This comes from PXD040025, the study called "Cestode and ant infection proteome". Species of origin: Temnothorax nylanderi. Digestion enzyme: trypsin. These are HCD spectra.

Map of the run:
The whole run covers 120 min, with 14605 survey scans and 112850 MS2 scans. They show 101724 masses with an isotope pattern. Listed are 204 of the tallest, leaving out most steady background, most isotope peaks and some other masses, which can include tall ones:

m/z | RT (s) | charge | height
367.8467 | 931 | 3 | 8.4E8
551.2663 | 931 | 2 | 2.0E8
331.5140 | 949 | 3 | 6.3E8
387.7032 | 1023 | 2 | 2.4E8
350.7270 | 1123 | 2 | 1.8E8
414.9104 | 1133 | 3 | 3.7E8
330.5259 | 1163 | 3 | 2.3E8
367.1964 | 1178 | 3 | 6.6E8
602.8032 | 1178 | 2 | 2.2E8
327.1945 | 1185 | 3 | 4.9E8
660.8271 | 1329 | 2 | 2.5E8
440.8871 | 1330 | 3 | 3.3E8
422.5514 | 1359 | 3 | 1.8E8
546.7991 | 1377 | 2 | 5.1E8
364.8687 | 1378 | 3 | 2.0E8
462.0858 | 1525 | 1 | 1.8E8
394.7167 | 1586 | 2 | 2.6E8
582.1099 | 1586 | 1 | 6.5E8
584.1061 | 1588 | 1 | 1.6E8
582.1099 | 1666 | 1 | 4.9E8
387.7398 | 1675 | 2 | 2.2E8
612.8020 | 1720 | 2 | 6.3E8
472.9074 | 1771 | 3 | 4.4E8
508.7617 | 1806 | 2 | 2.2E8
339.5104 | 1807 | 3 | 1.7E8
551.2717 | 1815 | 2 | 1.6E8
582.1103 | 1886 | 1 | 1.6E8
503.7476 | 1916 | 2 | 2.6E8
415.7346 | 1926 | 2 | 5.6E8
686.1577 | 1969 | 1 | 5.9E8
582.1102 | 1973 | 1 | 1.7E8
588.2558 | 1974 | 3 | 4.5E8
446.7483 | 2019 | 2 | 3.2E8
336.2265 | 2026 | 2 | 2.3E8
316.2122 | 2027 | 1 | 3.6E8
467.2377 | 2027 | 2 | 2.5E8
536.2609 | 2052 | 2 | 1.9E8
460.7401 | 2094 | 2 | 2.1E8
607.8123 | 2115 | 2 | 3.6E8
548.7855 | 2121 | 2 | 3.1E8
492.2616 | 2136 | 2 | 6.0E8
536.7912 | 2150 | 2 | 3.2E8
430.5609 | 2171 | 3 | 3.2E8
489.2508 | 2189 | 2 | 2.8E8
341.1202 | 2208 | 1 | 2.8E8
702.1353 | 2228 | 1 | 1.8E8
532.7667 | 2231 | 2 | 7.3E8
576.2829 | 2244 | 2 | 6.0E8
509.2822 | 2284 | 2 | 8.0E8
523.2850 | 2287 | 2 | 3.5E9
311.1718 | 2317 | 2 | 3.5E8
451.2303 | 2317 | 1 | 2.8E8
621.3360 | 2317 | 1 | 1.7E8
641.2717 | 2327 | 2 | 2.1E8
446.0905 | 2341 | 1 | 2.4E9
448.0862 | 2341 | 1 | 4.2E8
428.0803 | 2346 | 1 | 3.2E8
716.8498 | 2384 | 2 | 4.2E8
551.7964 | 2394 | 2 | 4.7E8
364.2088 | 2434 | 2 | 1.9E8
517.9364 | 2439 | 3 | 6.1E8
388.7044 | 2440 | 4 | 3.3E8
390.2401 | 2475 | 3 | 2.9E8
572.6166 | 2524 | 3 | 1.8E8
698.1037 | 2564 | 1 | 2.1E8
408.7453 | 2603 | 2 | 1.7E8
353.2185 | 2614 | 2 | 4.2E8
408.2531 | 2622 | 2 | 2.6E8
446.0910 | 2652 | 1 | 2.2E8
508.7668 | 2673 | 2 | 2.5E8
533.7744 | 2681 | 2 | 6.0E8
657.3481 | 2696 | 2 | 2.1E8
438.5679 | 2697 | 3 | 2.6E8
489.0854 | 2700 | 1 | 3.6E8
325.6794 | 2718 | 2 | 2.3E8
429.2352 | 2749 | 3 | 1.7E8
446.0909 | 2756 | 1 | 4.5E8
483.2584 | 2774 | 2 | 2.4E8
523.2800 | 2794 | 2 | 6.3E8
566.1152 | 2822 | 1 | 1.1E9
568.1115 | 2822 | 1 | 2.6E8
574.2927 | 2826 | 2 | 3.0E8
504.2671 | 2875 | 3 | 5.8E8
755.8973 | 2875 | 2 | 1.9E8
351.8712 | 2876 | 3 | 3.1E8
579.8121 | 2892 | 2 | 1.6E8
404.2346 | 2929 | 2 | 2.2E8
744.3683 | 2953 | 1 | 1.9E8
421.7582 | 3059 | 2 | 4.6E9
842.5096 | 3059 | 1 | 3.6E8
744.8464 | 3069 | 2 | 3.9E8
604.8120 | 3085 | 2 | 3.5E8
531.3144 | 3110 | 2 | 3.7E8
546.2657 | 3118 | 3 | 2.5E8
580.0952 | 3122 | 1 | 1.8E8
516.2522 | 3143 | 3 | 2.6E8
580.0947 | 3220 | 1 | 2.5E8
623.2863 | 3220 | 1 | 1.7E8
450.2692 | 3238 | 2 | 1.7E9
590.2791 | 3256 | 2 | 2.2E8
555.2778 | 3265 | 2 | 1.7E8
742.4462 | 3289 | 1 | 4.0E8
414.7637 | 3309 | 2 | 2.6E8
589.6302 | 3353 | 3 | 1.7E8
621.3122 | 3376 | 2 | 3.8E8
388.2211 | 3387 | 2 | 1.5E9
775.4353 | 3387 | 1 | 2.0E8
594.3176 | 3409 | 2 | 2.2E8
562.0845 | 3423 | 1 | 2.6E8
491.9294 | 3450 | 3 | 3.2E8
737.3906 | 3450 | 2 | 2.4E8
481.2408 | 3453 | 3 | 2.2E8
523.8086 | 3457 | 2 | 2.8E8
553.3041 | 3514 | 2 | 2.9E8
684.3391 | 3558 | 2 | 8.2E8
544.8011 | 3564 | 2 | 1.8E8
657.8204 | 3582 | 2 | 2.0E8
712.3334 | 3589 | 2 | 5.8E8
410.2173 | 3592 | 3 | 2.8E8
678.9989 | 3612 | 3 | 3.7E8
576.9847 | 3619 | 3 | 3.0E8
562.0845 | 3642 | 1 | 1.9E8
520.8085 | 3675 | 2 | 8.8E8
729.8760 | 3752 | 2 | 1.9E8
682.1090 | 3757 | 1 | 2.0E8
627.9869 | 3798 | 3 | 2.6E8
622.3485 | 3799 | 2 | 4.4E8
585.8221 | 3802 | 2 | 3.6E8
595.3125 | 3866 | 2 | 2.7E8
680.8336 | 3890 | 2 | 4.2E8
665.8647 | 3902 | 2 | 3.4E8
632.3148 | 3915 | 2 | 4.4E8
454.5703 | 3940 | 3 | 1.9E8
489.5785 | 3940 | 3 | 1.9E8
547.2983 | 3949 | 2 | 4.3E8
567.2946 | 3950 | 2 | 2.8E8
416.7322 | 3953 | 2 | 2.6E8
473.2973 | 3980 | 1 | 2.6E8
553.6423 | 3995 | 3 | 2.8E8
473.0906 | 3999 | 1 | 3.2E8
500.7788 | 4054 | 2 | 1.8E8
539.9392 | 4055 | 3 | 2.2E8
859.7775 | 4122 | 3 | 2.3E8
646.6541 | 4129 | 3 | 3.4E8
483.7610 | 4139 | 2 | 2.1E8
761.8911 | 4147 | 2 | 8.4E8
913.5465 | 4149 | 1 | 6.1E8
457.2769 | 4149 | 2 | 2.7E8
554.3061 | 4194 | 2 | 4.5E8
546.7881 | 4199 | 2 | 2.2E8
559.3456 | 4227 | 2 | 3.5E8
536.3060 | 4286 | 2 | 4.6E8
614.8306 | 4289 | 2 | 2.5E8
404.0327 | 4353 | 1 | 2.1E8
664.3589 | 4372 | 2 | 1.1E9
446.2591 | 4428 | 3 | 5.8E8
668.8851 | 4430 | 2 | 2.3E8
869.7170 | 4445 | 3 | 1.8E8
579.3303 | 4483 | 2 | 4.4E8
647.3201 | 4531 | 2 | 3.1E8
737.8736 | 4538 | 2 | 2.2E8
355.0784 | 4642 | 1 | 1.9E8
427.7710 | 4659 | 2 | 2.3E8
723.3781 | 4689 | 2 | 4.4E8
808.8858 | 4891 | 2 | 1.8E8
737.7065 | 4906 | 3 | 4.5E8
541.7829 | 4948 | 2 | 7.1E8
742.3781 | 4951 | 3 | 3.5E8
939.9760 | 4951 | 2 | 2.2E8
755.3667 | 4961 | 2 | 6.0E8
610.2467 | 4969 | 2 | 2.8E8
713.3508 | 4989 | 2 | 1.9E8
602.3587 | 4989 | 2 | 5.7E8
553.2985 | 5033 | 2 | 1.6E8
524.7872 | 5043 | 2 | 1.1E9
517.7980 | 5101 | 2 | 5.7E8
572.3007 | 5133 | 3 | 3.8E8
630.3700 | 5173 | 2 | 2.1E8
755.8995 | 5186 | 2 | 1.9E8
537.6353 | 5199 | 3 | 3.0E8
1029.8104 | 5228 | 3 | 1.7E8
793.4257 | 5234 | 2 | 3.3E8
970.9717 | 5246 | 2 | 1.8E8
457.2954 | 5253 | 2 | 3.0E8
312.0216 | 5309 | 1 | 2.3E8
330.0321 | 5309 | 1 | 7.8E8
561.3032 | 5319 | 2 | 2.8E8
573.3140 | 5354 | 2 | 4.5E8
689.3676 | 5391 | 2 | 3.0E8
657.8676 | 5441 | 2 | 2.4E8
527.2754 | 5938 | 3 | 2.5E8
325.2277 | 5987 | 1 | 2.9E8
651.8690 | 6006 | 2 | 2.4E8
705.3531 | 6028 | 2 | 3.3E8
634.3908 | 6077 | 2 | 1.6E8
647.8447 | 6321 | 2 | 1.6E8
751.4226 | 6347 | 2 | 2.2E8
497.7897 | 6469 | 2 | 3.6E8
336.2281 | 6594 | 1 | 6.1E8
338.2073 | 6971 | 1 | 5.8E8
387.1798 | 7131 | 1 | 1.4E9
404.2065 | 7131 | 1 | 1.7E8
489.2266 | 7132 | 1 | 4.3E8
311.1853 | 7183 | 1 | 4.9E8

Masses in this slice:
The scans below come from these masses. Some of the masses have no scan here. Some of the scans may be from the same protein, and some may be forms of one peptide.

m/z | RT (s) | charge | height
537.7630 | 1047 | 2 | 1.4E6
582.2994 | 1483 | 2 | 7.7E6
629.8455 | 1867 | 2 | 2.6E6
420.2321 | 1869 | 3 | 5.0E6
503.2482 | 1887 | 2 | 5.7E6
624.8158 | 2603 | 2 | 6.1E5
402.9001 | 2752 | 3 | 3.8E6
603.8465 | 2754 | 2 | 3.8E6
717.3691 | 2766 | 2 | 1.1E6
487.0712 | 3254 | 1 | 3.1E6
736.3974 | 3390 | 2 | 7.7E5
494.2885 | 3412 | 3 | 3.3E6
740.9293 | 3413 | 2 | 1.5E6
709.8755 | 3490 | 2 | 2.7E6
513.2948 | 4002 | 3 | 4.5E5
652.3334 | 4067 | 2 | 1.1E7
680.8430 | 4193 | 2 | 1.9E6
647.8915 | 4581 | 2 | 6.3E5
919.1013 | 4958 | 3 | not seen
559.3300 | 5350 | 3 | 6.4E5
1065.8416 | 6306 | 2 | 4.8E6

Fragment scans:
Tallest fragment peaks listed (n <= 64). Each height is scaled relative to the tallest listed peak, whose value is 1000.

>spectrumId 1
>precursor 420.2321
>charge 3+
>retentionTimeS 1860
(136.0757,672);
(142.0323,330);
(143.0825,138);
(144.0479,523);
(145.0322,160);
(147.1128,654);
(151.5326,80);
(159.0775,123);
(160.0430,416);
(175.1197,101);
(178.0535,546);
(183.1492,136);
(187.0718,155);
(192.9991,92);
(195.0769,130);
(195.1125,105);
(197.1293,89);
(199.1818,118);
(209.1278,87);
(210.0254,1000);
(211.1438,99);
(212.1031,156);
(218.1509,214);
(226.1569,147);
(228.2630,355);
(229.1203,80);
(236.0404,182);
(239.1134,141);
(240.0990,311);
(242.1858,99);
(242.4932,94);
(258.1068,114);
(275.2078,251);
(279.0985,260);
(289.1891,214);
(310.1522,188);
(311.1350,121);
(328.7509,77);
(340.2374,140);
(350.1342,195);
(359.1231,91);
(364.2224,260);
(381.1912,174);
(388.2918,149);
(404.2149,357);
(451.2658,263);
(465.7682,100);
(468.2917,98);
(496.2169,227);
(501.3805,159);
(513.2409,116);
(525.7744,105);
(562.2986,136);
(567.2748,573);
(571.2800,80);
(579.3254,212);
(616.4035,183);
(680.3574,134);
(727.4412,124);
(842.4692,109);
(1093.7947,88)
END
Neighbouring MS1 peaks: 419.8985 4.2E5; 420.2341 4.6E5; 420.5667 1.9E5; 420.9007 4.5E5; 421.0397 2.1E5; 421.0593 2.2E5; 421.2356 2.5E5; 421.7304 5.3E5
Best hit: KPPQQIYDAAK (confidence 99%)
From: Lipid storage droplets surface-binding protein 2-like isoform X1 (LOC112454725, A0A6J1PQP6, Temnothorax curvispinosus)
Assigned peaks: 147.11 y1, 218.15 y2, 289.19 y3, 404.21 y4, 567.27 y5, 680.36 y6, 226.16 b2, 451.27 b4, 579.33 b5, 209.13 b2-NH3, 562.30 b5-NH3, 258.11 internal-DAA, 350.13 internal-YDA, 136.08 immonium Y

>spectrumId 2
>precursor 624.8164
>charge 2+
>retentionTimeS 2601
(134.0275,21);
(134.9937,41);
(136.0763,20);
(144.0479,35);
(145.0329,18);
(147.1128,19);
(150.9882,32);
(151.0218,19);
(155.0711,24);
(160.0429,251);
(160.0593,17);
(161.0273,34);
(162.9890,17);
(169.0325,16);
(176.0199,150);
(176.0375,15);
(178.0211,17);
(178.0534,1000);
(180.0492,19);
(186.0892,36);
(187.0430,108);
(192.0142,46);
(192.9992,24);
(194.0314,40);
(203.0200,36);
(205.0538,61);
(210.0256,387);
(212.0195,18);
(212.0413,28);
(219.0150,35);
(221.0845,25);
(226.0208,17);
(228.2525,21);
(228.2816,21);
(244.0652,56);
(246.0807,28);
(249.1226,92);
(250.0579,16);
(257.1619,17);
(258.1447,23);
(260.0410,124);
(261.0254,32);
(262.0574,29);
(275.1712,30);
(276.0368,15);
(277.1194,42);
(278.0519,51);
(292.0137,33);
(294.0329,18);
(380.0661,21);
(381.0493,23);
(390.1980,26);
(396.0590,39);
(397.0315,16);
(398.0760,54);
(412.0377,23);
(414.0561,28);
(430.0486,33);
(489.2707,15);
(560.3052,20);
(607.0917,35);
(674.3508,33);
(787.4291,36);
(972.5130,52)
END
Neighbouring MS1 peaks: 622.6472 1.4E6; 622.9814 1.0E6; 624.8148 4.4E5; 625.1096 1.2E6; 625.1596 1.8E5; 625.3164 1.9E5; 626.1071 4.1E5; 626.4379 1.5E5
Best hit: FEGQINAVDQK (confidence 90%)
From: Lipid storage droplets surface-binding protein 2-like isoform X1 (LOC112454725, A0A6J1PQP6, Temnothorax curvispinosus)
Assigned peaks: 147.11 y1, 275.17 y2, 390.20 y3, 489.27 y4, 560.31 y5, 674.35 y6, 787.43 y7, 972.51 y9, 277.12 b2, 257.16 y2-H2O, 258.14 y2-NH3, 249.12 a2

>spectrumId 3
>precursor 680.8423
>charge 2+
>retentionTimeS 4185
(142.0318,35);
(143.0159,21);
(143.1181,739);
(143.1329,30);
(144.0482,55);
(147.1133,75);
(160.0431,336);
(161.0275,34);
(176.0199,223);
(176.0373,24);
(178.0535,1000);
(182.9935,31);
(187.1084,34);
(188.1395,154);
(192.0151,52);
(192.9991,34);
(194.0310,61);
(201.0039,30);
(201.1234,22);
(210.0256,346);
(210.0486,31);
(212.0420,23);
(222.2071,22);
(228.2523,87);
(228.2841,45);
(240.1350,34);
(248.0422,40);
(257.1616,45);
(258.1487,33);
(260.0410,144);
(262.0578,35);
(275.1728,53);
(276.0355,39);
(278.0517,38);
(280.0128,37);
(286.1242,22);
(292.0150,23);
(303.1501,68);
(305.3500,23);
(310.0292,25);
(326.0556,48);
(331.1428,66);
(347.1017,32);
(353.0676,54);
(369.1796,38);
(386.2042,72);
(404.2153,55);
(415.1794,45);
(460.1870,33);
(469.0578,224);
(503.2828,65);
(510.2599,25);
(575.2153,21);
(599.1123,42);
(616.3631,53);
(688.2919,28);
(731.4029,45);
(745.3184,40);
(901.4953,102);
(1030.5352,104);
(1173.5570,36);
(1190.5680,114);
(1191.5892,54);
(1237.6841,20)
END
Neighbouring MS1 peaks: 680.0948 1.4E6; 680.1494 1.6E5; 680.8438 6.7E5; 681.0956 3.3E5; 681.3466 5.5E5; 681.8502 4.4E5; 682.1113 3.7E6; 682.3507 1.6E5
Best hit: [+57.0215]-LC[+57.0215]EGLDIVEQK (confidence 90%)
From: Lipid storage droplets surface-binding protein 2-like isoform X1 (LOC112454725, A0A6J1PQP6, Temnothorax curvispinosus)
Assigned peaks: 147.11 y1, 275.17 y2, 404.22 y3, 503.28 y4, 616.36 y5, 731.40 y6, 901.50 y8, 1030.54 y9, 1190.57 y10, 331.14 b2, 460.19 b3, 745.32 b6, 257.16 y2-H2O, 258.15 y2-NH3, 386.20 y3-H2O, 1173.56 y10-NH3, 143.12 a1, 303.15 a2, 347.10 internal-C[+57.0215]EG, 415.18 internal-EGLD

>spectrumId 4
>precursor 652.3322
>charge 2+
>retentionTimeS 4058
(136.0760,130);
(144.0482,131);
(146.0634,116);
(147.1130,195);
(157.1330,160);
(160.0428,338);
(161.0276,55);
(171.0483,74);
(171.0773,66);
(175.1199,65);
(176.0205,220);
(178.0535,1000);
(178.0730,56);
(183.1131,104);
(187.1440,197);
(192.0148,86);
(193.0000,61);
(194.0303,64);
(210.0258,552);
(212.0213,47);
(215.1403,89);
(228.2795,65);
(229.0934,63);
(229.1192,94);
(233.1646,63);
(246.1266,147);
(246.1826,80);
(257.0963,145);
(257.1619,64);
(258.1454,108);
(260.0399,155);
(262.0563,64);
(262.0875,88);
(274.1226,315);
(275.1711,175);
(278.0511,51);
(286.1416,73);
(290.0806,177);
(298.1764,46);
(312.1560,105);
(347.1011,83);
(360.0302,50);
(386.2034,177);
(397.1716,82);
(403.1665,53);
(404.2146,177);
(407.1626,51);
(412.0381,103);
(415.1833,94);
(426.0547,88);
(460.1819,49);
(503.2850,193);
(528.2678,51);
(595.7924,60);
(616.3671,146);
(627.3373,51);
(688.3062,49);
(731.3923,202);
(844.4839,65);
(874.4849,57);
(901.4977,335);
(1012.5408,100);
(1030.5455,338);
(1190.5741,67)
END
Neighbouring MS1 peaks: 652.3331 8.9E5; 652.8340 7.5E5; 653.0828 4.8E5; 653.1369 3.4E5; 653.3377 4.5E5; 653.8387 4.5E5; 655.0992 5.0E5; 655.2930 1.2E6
Against scan 3, this peptide measures about 57.02 Da lighter. Recurring here: that scan's y2, y3, y4, y5, y6, y8, y9 and y10. Moved by the same mass: scan 3's b2 to 274.12, b3 to 403.17, b6 to 688.31.
Best hit: LC[+57.0215]EGLDIVEQK (confidence 99%)
From: Lipid storage droplets surface-binding protein 2-like isoform X1 (LOC112454725, A0A6J1PQP6, Temnothorax curvispinosus)
Assigned peaks: 147.11 y1, 275.17 y2, 404.21 y3, 503.29 y4, 616.37 y5, 731.39 y6, 844.48 y7, 901.50 y8, 1030.55 y9, 1190.57 y10, 595.79 y10²⁺, 274.12 b2, 403.17 b3, 460.18 b4, 688.31 b6, 257.16 y2-H2O, 258.15 y2-NH3, 386.20 y3-H2O, 1012.54 y9-H2O, 246.13 a2, 286.14 internal-GLD, 347.10 internal-C[+57.0215]EG, 415.18 internal-EGLD

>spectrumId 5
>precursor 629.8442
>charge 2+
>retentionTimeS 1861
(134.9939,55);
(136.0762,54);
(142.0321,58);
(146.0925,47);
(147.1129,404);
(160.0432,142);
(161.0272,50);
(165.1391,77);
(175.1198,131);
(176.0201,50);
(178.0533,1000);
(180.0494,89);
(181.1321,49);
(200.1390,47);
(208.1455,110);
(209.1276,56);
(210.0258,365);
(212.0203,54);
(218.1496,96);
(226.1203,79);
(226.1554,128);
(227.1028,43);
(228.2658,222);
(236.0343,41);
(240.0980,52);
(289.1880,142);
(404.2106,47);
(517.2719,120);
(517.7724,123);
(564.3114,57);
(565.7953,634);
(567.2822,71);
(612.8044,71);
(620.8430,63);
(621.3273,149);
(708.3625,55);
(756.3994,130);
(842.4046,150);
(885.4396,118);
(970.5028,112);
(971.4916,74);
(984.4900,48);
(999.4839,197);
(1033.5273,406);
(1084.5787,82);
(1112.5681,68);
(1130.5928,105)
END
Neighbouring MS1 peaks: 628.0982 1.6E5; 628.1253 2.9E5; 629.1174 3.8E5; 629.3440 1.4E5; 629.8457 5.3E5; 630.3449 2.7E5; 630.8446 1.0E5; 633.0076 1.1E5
Same neutral mass as scan 1, in a different charge state and at about the same time. Shared peaks include scan 1's b2, y1, y2, y3, y4 and y5.
Best hit: KPPQQIYDAAK (confidence 99%)
From: Lipid storage droplets surface-binding protein 2-like isoform X1 (LOC112454725, A0A6J1PQP6, Temnothorax curvispinosus)
Assigned peaks: 147.11 y1, 218.15 y2, 289.19 y3, 404.21 y4, 567.28 y5, 1033.53 y9, 517.27 y9²⁺, 1130.59 y10, 565.80 y10²⁺, 226.16 b2, 970.50 b8, 1112.57 b10, 200.14 y2-H2O, 208.15 b2-H2O, 209.13 b2-NH3, 1084.58 a10, 620.84 precursor-H2O²⁺, 621.33 precursor-NH3²⁺, 226.12 internal-PQ, 564.31 internal-PPQQI, 136.08 immonium Y, 517.77 y9²⁺ isotope

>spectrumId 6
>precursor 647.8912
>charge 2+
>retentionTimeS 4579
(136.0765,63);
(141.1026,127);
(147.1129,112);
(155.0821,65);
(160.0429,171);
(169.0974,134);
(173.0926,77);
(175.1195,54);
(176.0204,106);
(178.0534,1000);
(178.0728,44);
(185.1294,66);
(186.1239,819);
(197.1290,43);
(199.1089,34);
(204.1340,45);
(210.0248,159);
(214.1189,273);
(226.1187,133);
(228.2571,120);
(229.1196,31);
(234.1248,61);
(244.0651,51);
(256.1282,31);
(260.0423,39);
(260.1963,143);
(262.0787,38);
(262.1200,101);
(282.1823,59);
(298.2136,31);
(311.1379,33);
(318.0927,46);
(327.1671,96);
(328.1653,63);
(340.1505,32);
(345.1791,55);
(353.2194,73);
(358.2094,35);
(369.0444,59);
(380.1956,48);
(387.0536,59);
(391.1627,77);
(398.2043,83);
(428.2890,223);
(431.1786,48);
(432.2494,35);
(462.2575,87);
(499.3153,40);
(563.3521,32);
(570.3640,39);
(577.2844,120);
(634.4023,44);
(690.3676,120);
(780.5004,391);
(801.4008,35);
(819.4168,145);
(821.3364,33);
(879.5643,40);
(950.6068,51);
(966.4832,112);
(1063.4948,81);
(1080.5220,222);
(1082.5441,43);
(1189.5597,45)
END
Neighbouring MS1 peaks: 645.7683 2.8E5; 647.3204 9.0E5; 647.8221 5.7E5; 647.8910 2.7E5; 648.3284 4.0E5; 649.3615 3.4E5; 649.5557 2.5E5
Best hit: ATATAVPLAAPLAK (confidence 99%)
From: Lipid storage droplets surface-binding protein 2-like isoform X1 (LOC112454725, A0A6J1PQP6, Temnothorax curvispinosus)
Assigned peaks: 147.11 y1, 428.29 y4, 570.36 y6, 780.50 y8, 879.56 y9, 950.61 y10, 173.09 b2, 345.18 b4, 155.08 b2-H2O, 226.12 b3-H2O, 327.17 b4-H2O, 398.20 b5-H2O, 282.18 internal-PLA, 353.22 internal-PLAA

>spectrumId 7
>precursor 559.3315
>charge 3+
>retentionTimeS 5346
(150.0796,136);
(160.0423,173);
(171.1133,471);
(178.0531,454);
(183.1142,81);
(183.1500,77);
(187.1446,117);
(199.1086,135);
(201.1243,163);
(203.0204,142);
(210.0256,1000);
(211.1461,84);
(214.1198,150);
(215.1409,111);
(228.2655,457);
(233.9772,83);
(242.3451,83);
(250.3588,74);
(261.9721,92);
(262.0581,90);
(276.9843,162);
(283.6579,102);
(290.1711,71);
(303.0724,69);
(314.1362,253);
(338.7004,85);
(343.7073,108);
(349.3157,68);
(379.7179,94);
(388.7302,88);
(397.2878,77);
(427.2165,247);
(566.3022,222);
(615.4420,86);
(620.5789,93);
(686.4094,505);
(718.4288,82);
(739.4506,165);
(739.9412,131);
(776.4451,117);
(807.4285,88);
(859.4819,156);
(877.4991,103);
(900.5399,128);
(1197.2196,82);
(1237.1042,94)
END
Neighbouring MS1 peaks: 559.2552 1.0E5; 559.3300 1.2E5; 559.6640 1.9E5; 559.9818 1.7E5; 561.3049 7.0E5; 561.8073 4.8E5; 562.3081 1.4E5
Best hit: TPPRNPLTIPSELLK (confidence 90%)
From: Eukaryotic translation initiation factor 4E-binding protein 2-like (LOC112452924, A0A6J1PIE9, Temnothorax curvispinosus)
Assigned peaks: 187.14 y3²⁺, 686.41 y6, 343.71 y6²⁺, 900.54 y8, 739.45 y13²⁺, 199.11 b2, 566.30 b5, 283.66 b5²⁺, 776.45 b7, 388.73 b7²⁺, 877.50 b8, 379.72 b7-H2O²⁺, 859.48 b8-H2O, 171.11 a2, 314.14 internal-PSE

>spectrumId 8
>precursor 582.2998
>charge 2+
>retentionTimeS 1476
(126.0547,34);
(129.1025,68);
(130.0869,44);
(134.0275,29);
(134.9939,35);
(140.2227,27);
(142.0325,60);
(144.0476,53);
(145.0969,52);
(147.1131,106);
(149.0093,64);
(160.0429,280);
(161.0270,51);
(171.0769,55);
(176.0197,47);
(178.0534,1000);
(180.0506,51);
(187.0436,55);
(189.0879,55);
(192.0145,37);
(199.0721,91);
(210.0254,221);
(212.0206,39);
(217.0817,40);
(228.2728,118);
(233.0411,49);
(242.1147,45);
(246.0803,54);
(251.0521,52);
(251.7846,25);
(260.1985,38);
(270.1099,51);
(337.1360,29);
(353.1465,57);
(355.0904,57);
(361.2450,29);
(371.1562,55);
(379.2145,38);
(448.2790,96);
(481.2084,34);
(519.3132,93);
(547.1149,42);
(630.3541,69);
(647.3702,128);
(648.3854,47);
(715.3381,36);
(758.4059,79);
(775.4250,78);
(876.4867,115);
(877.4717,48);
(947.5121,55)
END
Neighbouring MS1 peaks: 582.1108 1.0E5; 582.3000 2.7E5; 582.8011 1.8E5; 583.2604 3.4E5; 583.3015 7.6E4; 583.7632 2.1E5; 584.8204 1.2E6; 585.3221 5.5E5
Best hit: ESATQQASTLK (confidence 99%)
From: Lipid storage droplets surface-binding protein 2-like isoform X1 (LOC112454725, A0A6J1PQP6, Temnothorax curvispinosus)
Assigned peaks: 147.11 y1, 260.20 y2, 361.25 y3, 448.28 y4, 519.31 y5, 647.37 y6, 775.43 y7, 876.49 y8, 947.51 y9, 217.08 b2, 129.10 y1-H2O, 130.09 y1-NH3, 630.35 y6-NH3, 758.41 y7-NH3, 379.21 y7-H2O²⁺, 199.07 b2-H2O, 270.11 b3-H2O, 371.16 b4-H2O, 189.09 a2

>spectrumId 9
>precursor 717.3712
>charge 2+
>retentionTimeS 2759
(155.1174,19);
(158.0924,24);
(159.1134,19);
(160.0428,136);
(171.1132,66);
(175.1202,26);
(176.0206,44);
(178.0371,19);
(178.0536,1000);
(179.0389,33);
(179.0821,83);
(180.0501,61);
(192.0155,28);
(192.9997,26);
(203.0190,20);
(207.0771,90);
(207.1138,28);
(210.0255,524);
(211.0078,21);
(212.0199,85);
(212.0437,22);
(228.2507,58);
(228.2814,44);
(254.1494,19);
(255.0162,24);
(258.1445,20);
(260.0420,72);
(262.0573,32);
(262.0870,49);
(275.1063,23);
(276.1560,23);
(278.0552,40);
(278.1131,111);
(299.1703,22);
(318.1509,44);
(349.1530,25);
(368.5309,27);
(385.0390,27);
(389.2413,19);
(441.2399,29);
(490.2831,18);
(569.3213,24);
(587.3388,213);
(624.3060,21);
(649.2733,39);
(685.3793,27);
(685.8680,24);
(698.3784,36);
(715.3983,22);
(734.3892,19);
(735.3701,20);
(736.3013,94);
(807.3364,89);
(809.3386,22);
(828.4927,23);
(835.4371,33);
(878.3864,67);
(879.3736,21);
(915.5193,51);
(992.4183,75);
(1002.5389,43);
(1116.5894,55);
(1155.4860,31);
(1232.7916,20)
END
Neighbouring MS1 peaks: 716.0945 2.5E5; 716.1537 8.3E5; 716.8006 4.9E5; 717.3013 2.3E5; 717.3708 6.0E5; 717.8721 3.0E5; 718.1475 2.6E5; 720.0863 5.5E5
Best hit: AVM[+15.9949]NSSLQPTIEK (confidence 99%)
From: a variant or close relative of Lipid storage droplets surface-binding protein 2-like isoform X1 (LOC112454725, A0A6J1PQP6, Temnothorax curvispinosus)
Assigned peaks: 276.16 y2, 389.24 y3, 490.28 y4, 587.34 y5, 715.40 y6, 828.49 y7, 915.52 y8, 1002.54 y9, 1116.59 y10, 171.11 b2, 318.15 b3, 258.14 y2-H2O, 569.32 y5-H2O, 698.38 y6-NH3, 254.15 b3-CH4SO

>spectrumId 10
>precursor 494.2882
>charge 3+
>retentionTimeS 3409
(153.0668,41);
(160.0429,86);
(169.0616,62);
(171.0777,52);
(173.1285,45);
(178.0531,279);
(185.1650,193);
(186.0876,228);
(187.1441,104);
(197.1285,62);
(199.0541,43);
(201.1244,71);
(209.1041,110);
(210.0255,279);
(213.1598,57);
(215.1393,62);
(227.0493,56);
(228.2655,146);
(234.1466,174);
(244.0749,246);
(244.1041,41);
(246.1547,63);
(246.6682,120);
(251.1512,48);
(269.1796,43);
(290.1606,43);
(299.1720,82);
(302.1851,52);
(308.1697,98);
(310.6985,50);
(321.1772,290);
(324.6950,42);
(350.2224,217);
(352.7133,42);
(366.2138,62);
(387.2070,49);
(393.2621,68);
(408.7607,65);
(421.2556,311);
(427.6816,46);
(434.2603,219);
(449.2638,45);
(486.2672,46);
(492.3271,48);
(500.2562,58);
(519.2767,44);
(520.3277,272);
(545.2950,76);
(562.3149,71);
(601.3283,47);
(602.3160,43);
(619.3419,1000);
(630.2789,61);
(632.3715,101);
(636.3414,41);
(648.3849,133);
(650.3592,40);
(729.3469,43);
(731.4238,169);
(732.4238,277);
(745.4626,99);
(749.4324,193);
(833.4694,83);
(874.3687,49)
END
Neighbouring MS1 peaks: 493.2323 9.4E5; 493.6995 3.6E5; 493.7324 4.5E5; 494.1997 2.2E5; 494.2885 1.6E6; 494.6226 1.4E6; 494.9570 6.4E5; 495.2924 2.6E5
Best hit: VLHAVQTIGQLSSK (confidence 99%)
From: Lipid storage droplets surface-binding protein 2-like isoform X1 (LOC112454725, A0A6J1PQP6, Temnothorax curvispinosus)
Assigned peaks: 234.15 y2, 321.18 y3, 434.26 y4, 562.31 y5, 619.34 y6, 732.42 y7, 833.47 y8, 213.16 b2, 350.22 b3, 421.26 b4, 520.33 b5, 648.38 b6, 324.70 b6²⁺, 749.43 b7, 545.30 y5-NH3, 601.33 y6-H2O, 602.32 y6-NH3, 731.42 b7-H2O, 366.21 b7-H2O²⁺, 185.17 a2, 393.26 a4, 492.33 a5, 173.13 internal-LS-CO, 186.09 internal-GQ, 187.14 internal-TI-CO, 197.13 internal-TI-H2O, 201.12 internal-LS, 209.10 internal-HA, 215.14 internal-TI, 251.15 internal-LH, 299.17 internal-AVQ, 308.17 internal-HAV

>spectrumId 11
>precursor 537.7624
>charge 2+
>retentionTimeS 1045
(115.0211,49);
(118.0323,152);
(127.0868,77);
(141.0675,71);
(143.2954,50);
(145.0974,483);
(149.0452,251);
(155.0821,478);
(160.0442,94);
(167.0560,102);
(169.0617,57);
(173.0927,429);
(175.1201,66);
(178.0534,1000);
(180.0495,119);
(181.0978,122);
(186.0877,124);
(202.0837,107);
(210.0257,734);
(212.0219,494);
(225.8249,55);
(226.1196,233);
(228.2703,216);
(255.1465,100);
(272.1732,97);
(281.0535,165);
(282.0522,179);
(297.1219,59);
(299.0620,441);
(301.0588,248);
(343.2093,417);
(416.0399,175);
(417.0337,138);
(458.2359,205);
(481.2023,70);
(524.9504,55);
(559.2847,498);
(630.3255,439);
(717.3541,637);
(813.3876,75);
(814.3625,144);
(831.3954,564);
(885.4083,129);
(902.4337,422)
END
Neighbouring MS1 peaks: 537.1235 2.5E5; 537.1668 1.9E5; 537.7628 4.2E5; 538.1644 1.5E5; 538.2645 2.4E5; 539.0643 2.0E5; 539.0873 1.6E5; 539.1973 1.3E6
Best hit: ATANSATDAPR (confidence 99%)
From: Lipid storage droplets surface-binding protein 2-like isoform X1 (LOC112454725, A0A6J1PQP6, Temnothorax curvispinosus)
Assigned peaks: 175.12 y1, 272.17 y2, 343.21 y3, 458.24 y4, 559.28 y5, 630.33 y6, 717.35 y7, 831.40 y8, 902.43 y9, 173.09 b2, 255.15 y2-NH3, 813.39 y8-H2O, 814.36 y8-NH3, 885.41 y9-NH3, 155.08 b2-H2O, 226.12 b3-H2O, 145.10 a2, 186.09 internal-AN, 202.08 internal-NS

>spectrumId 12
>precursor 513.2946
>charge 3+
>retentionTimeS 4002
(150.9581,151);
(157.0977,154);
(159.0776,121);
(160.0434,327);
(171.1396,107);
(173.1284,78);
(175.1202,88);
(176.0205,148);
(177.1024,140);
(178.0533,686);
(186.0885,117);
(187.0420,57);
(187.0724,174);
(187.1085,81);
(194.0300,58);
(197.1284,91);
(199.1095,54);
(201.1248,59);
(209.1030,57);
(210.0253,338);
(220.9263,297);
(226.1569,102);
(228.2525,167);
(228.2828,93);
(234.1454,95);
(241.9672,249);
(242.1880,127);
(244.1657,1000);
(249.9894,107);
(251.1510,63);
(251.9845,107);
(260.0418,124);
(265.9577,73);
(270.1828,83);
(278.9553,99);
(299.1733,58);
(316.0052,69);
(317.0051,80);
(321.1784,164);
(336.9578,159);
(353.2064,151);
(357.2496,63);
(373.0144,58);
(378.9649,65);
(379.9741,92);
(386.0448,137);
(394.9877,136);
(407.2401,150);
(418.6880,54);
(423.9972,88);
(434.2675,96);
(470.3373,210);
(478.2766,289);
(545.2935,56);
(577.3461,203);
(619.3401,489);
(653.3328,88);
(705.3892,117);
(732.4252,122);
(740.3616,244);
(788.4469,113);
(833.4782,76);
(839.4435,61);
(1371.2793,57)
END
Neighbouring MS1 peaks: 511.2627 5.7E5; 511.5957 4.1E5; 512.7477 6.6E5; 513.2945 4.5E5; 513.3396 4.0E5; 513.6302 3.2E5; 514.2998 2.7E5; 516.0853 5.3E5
Against scan 10, the neutral mass is about 57.02 Da heavier. Shared peaks include scan 10's y2, y3, y4, y6, y7 and y8. Moved by the same mass, divided by the ion's charge: scan 10's b2 to 270.18, b3 to 407.24, b4 to 478.28, b5 to 577.35, b6²⁺ to 353.21.
Best hit: [+57.0215]-VLHAVQTIGQLSSK (confidence 80%) or VLH[+57.0215]AVQTIGQLSSK (confidence 5%)
Same sequence; the site is what is uncertain.
From: Lipid storage droplets surface-binding protein 2-like isoform X1 (LOC112454725, A0A6J1PQP6, Temnothorax curvispinosus)
Assigned peaks (best match): 234.15 y2, 321.18 y3, 434.27 y4, 619.34 y6, 732.43 y7, 833.48 y8, 157.10 b1, 270.18 b2, 407.24 b3, 478.28 b4, 577.35 b5, 353.21 b6²⁺, 545.29 y5-NH3, 788.45 b7-H2O, 242.19 a2, 299.17 internal-AVQ

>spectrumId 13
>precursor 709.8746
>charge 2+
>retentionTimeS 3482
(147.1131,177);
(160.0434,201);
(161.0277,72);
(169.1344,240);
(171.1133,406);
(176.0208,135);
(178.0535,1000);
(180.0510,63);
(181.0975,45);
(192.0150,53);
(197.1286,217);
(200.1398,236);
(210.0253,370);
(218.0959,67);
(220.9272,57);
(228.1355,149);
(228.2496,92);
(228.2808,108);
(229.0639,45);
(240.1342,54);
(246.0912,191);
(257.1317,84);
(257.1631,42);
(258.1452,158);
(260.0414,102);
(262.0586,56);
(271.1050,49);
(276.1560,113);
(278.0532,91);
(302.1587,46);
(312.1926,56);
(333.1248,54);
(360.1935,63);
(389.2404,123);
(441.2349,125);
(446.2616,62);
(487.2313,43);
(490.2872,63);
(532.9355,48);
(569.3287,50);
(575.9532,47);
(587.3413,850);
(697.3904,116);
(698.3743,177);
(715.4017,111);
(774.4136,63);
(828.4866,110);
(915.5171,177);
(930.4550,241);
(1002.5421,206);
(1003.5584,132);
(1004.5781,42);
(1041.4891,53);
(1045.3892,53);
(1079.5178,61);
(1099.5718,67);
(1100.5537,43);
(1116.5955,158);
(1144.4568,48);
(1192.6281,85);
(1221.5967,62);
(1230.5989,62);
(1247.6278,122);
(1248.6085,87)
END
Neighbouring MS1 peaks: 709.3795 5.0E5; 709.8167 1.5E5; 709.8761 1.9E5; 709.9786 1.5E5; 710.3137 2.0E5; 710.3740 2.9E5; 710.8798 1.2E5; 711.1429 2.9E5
Best hit: AVMNSSLQPTIEK with an M+1 precursor (confidence 99%)
From: a variant or close relative of Lipid storage droplets surface-binding protein 2-like isoform X1 (LOC112454725, A0A6J1PQP6, Temnothorax curvispinosus)
Assigned peaks: 147.11 y1, 276.16 y2, 389.24 y3, 490.29 y4, 587.34 y5, 715.40 y6, 828.49 y7, 915.52 y8, 1002.54 y9, 1116.60 y10, 1247.63 y11, 171.11 b2, 302.16 b3, 258.15 y2-H2O, 569.33 y5-H2O, 697.39 y6-H2O, 698.37 y6-NH3, 1099.57 y10-NH3, 1230.60 y11-NH3, 312.19 internal-PTI, 333.12 internal-MNS, 441.23 internal-PTIE

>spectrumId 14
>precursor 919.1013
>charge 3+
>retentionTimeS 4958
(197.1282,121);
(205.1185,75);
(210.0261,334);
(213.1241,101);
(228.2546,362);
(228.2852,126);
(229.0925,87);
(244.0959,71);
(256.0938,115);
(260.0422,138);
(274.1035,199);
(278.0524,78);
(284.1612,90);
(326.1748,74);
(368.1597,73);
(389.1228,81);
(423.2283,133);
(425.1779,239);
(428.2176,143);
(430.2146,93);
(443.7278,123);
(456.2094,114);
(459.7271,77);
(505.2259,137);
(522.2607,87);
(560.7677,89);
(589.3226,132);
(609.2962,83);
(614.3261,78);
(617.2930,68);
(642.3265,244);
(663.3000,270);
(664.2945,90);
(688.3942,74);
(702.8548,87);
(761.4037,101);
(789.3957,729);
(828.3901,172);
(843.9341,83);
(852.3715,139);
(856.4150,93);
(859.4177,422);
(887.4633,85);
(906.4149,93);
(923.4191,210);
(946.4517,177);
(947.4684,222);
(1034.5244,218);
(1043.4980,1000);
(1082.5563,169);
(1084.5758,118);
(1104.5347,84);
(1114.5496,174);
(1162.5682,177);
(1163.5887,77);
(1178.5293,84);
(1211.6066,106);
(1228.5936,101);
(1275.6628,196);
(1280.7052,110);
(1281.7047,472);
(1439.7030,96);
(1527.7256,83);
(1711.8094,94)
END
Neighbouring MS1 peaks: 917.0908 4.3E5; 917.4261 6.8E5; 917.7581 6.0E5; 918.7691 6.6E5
Best hit: LLDHYFPPVEGEENAPSPVSADENK with an M+1 precursor (confidence 99%)
From: Lipid storage droplets surface-binding protein 2-like isoform X1 (LOC112454725, A0A6J1PQP6, Temnothorax curvispinosus)
Assigned peaks: 505.23 y4, 663.30 y6, 859.42 y8, 430.21 y8²⁺, 946.45 y9, 1043.50 y10, 522.26 y10²⁺, 1114.55 y11, 1228.59 y12, 642.33 b5, 789.40 b6, 443.73 b7²⁺, 1082.56 b9, 1211.61 b10, 1711.81 b15, 856.42 b15²⁺, 761.40 a6, 256.09 internal-SAD-H2O, 274.10 internal-SAD, 284.16 internal-SPV, 326.17 internal-PVE, 423.23 internal-PPVE

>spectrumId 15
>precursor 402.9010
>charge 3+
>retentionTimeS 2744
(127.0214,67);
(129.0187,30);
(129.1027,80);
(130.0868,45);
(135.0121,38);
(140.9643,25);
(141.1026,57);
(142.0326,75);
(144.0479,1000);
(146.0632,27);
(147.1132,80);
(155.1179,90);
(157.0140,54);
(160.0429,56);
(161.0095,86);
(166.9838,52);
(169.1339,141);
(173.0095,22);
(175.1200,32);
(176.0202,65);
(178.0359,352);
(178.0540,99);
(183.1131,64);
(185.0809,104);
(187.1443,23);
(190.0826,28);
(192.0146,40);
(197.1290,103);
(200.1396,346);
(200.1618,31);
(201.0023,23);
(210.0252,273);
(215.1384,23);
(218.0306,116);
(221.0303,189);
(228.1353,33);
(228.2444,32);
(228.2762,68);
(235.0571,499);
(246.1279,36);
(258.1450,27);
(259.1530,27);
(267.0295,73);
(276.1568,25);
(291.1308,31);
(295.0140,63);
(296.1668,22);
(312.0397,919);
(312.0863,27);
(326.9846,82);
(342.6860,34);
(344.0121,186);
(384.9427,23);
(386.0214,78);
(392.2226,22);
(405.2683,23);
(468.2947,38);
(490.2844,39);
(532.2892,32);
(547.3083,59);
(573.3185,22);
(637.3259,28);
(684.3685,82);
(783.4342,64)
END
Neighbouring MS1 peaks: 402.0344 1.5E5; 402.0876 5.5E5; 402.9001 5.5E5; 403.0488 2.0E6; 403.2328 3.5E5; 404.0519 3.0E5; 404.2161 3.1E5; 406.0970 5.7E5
Best hit: NIPVVHSAIEK (confidence 90%)
From: Lipid storage droplets surface-binding protein 2-like isoform X1 (LOC112454725, A0A6J1PQP6, Temnothorax curvispinosus)
Assigned peaks: 147.11 y1, 276.16 y2, 547.31 y5, 684.37 y6, 342.69 y6²⁺, 783.43 y7, 392.22 y7²⁺, 490.28 y9²⁺, 228.14 b2, 129.10 y1-H2O, 130.09 y1-NH3, 258.15 y2-H2O, 200.14 a2

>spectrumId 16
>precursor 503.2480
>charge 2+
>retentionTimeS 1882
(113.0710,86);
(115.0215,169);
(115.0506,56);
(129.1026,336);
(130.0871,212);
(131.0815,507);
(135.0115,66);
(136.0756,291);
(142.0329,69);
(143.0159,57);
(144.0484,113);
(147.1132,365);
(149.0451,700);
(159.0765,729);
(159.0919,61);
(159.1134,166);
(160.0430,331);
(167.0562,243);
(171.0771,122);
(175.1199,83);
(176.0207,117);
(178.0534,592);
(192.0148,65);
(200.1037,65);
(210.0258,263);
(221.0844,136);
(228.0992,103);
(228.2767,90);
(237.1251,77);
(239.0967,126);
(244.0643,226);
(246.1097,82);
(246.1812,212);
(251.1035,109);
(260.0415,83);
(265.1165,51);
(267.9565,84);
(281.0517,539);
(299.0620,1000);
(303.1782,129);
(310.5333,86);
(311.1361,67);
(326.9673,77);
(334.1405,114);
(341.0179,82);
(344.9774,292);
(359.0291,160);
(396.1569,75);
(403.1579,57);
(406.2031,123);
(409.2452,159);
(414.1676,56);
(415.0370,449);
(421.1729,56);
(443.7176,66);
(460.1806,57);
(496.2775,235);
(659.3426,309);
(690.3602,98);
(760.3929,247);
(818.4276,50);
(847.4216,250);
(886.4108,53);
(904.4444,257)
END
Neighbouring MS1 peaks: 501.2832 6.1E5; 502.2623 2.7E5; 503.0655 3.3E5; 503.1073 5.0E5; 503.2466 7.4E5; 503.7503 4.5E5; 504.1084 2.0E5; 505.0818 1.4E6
Best hit: TGSTYSYVK (confidence 99%)
From: Lipid storage droplets surface-binding protein 2-like isoform X1 (LOC112454725, A0A6J1PQP6, Temnothorax curvispinosus)
Assigned peaks: 147.11 y1, 246.18 y2, 409.25 y3, 496.28 y4, 659.34 y5, 760.39 y6, 847.42 y7, 904.44 y8, 159.08 b2, 246.11 b3, 129.10 y1-H2O, 130.09 y1-NH3, 443.72 y8-H2O²⁺, 228.10 b3-H2O, 131.08 a2, 396.16 internal-YSY-H2O, 414.17 internal-YSY, 136.08 immonium Y

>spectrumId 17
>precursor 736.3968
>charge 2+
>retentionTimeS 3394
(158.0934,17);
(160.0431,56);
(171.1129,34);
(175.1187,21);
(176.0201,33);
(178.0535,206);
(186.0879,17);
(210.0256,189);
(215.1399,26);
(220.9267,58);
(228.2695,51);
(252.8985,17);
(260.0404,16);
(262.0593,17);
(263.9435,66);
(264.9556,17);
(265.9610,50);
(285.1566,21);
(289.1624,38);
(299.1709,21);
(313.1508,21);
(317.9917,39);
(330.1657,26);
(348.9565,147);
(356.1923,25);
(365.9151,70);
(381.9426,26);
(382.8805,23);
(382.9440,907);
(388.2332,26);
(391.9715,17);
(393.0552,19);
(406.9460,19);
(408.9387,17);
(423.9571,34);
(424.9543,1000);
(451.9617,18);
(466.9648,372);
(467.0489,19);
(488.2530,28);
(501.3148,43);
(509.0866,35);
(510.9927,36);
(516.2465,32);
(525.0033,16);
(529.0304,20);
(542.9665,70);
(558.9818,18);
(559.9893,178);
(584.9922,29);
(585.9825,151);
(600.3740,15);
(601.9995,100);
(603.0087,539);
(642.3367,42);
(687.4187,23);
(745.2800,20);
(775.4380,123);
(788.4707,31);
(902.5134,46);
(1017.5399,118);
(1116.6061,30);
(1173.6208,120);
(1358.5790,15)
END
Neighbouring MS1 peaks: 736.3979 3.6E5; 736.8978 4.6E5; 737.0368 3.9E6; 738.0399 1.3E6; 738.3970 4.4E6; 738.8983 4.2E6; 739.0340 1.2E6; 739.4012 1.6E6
Best hit: AVQGVDNTSVLVNR (confidence 90%)
From: Lipid storage droplets surface-binding protein 2-like isoform X1 (LOC112454725, A0A6J1PQP6, Temnothorax curvispinosus)
Assigned peaks: 175.12 y1, 289.16 y2, 388.23 y3, 501.31 y4, 600.37 y5, 687.42 y6, 788.47 y7, 902.51 y8, 1017.54 y9, 1116.61 y10, 1173.62 y11, 171.11 b2, 299.17 b3, 356.19 b4, 158.09 y1-NH3, 642.34 y12-H2O²⁺

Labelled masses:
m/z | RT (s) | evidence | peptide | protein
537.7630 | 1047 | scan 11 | ATANSATDAPR | Lipid storage droplets surface-binding protein 2-like isoform X1 (A0A6J1PQP6)
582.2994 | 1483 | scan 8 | ESATQQASTLK | Lipid storage droplets surface-binding protein 2-like isoform X1 (A0A6J1PQP6)
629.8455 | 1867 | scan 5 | KPPQQIYDAAK | Lipid storage droplets surface-binding protein 2-like isoform X1 (A0A6J1PQP6)
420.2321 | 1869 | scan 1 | KPPQQIYDAAK | Lipid storage droplets surface-binding protein 2-like isoform X1 (A0A6J1PQP6)
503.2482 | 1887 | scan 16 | TGSTYSYVK | Lipid storage droplets surface-binding protein 2-like isoform X1 (A0A6J1PQP6)
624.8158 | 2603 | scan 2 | FEGQINAVDQK | Lipid storage droplets surface-binding protein 2-like isoform X1 (A0A6J1PQP6)
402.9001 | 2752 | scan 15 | NIPVVHSAIEK | Lipid storage droplets surface-binding protein 2-like isoform X1 (A0A6J1PQP6)
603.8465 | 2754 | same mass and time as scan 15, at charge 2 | NIPVVHSAIEK | Lipid storage droplets surface-binding protein 2-like isoform X1 (A0A6J1PQP6)
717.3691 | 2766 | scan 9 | AVM[+15.9949]NSSLQPTIEK | a variant or close relative of Lipid storage droplets surface-binding protein 2-like isoform X1 (A0A6J1PQP6)
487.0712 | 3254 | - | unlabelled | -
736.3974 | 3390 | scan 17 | AVQGVDNTSVLVNR | Lipid storage droplets surface-binding protein 2-like isoform X1 (A0A6J1PQP6)
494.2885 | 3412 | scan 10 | VLHAVQTIGQLSSK | Lipid storage droplets surface-binding protein 2-like isoform X1 (A0A6J1PQP6)
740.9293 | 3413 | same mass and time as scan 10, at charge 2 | VLHAVQTIGQLSSK | Lipid storage droplets surface-binding protein 2-like isoform X1 (A0A6J1PQP6)
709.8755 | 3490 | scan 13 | AVMNSSLQPTIEK with an M+1 precursor | a variant or close relative of Lipid storage droplets surface-binding protein 2-like isoform X1 (A0A6J1PQP6)
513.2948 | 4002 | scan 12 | [+57.0215]-VLHAVQTIGQLSSK (site uncertain) | Lipid storage droplets surface-binding protein 2-like isoform X1 (A0A6J1PQP6)
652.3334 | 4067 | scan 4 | LC[+57.0215]EGLDIVEQK | Lipid storage droplets surface-binding protein 2-like isoform X1 (A0A6J1PQP6)
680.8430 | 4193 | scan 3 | [+57.0215]-LC[+57.0215]EGLDIVEQK | Lipid storage droplets surface-binding protein 2-like isoform X1 (A0A6J1PQP6)
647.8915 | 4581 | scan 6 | ATATAVPLAAPLAK | Lipid storage droplets surface-binding protein 2-like isoform X1 (A0A6J1PQP6)
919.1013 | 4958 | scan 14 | LLDHYFPPVEGEENAPSPVSADENK with an M+1 precursor | Lipid storage droplets surface-binding protein 2-like isoform X1 (A0A6J1PQP6)
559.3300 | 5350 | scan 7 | TPPRNPLTIPSELLK | Eukaryotic translation initiation factor 4E-binding protein 2-like (A0A6J1PIE9)
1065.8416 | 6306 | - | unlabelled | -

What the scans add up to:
- Scans 1, 2, 3, 4, 5, 6, 8, 9, 10, 11, 12, 13, 14, 15, 16 and 17: 12 peptides of Lipid storage droplets surface-binding protein 2-like isoform X1 (LOC112454725, A0A6J1PQP6, Temnothorax curvispinosus) or of its close relatives.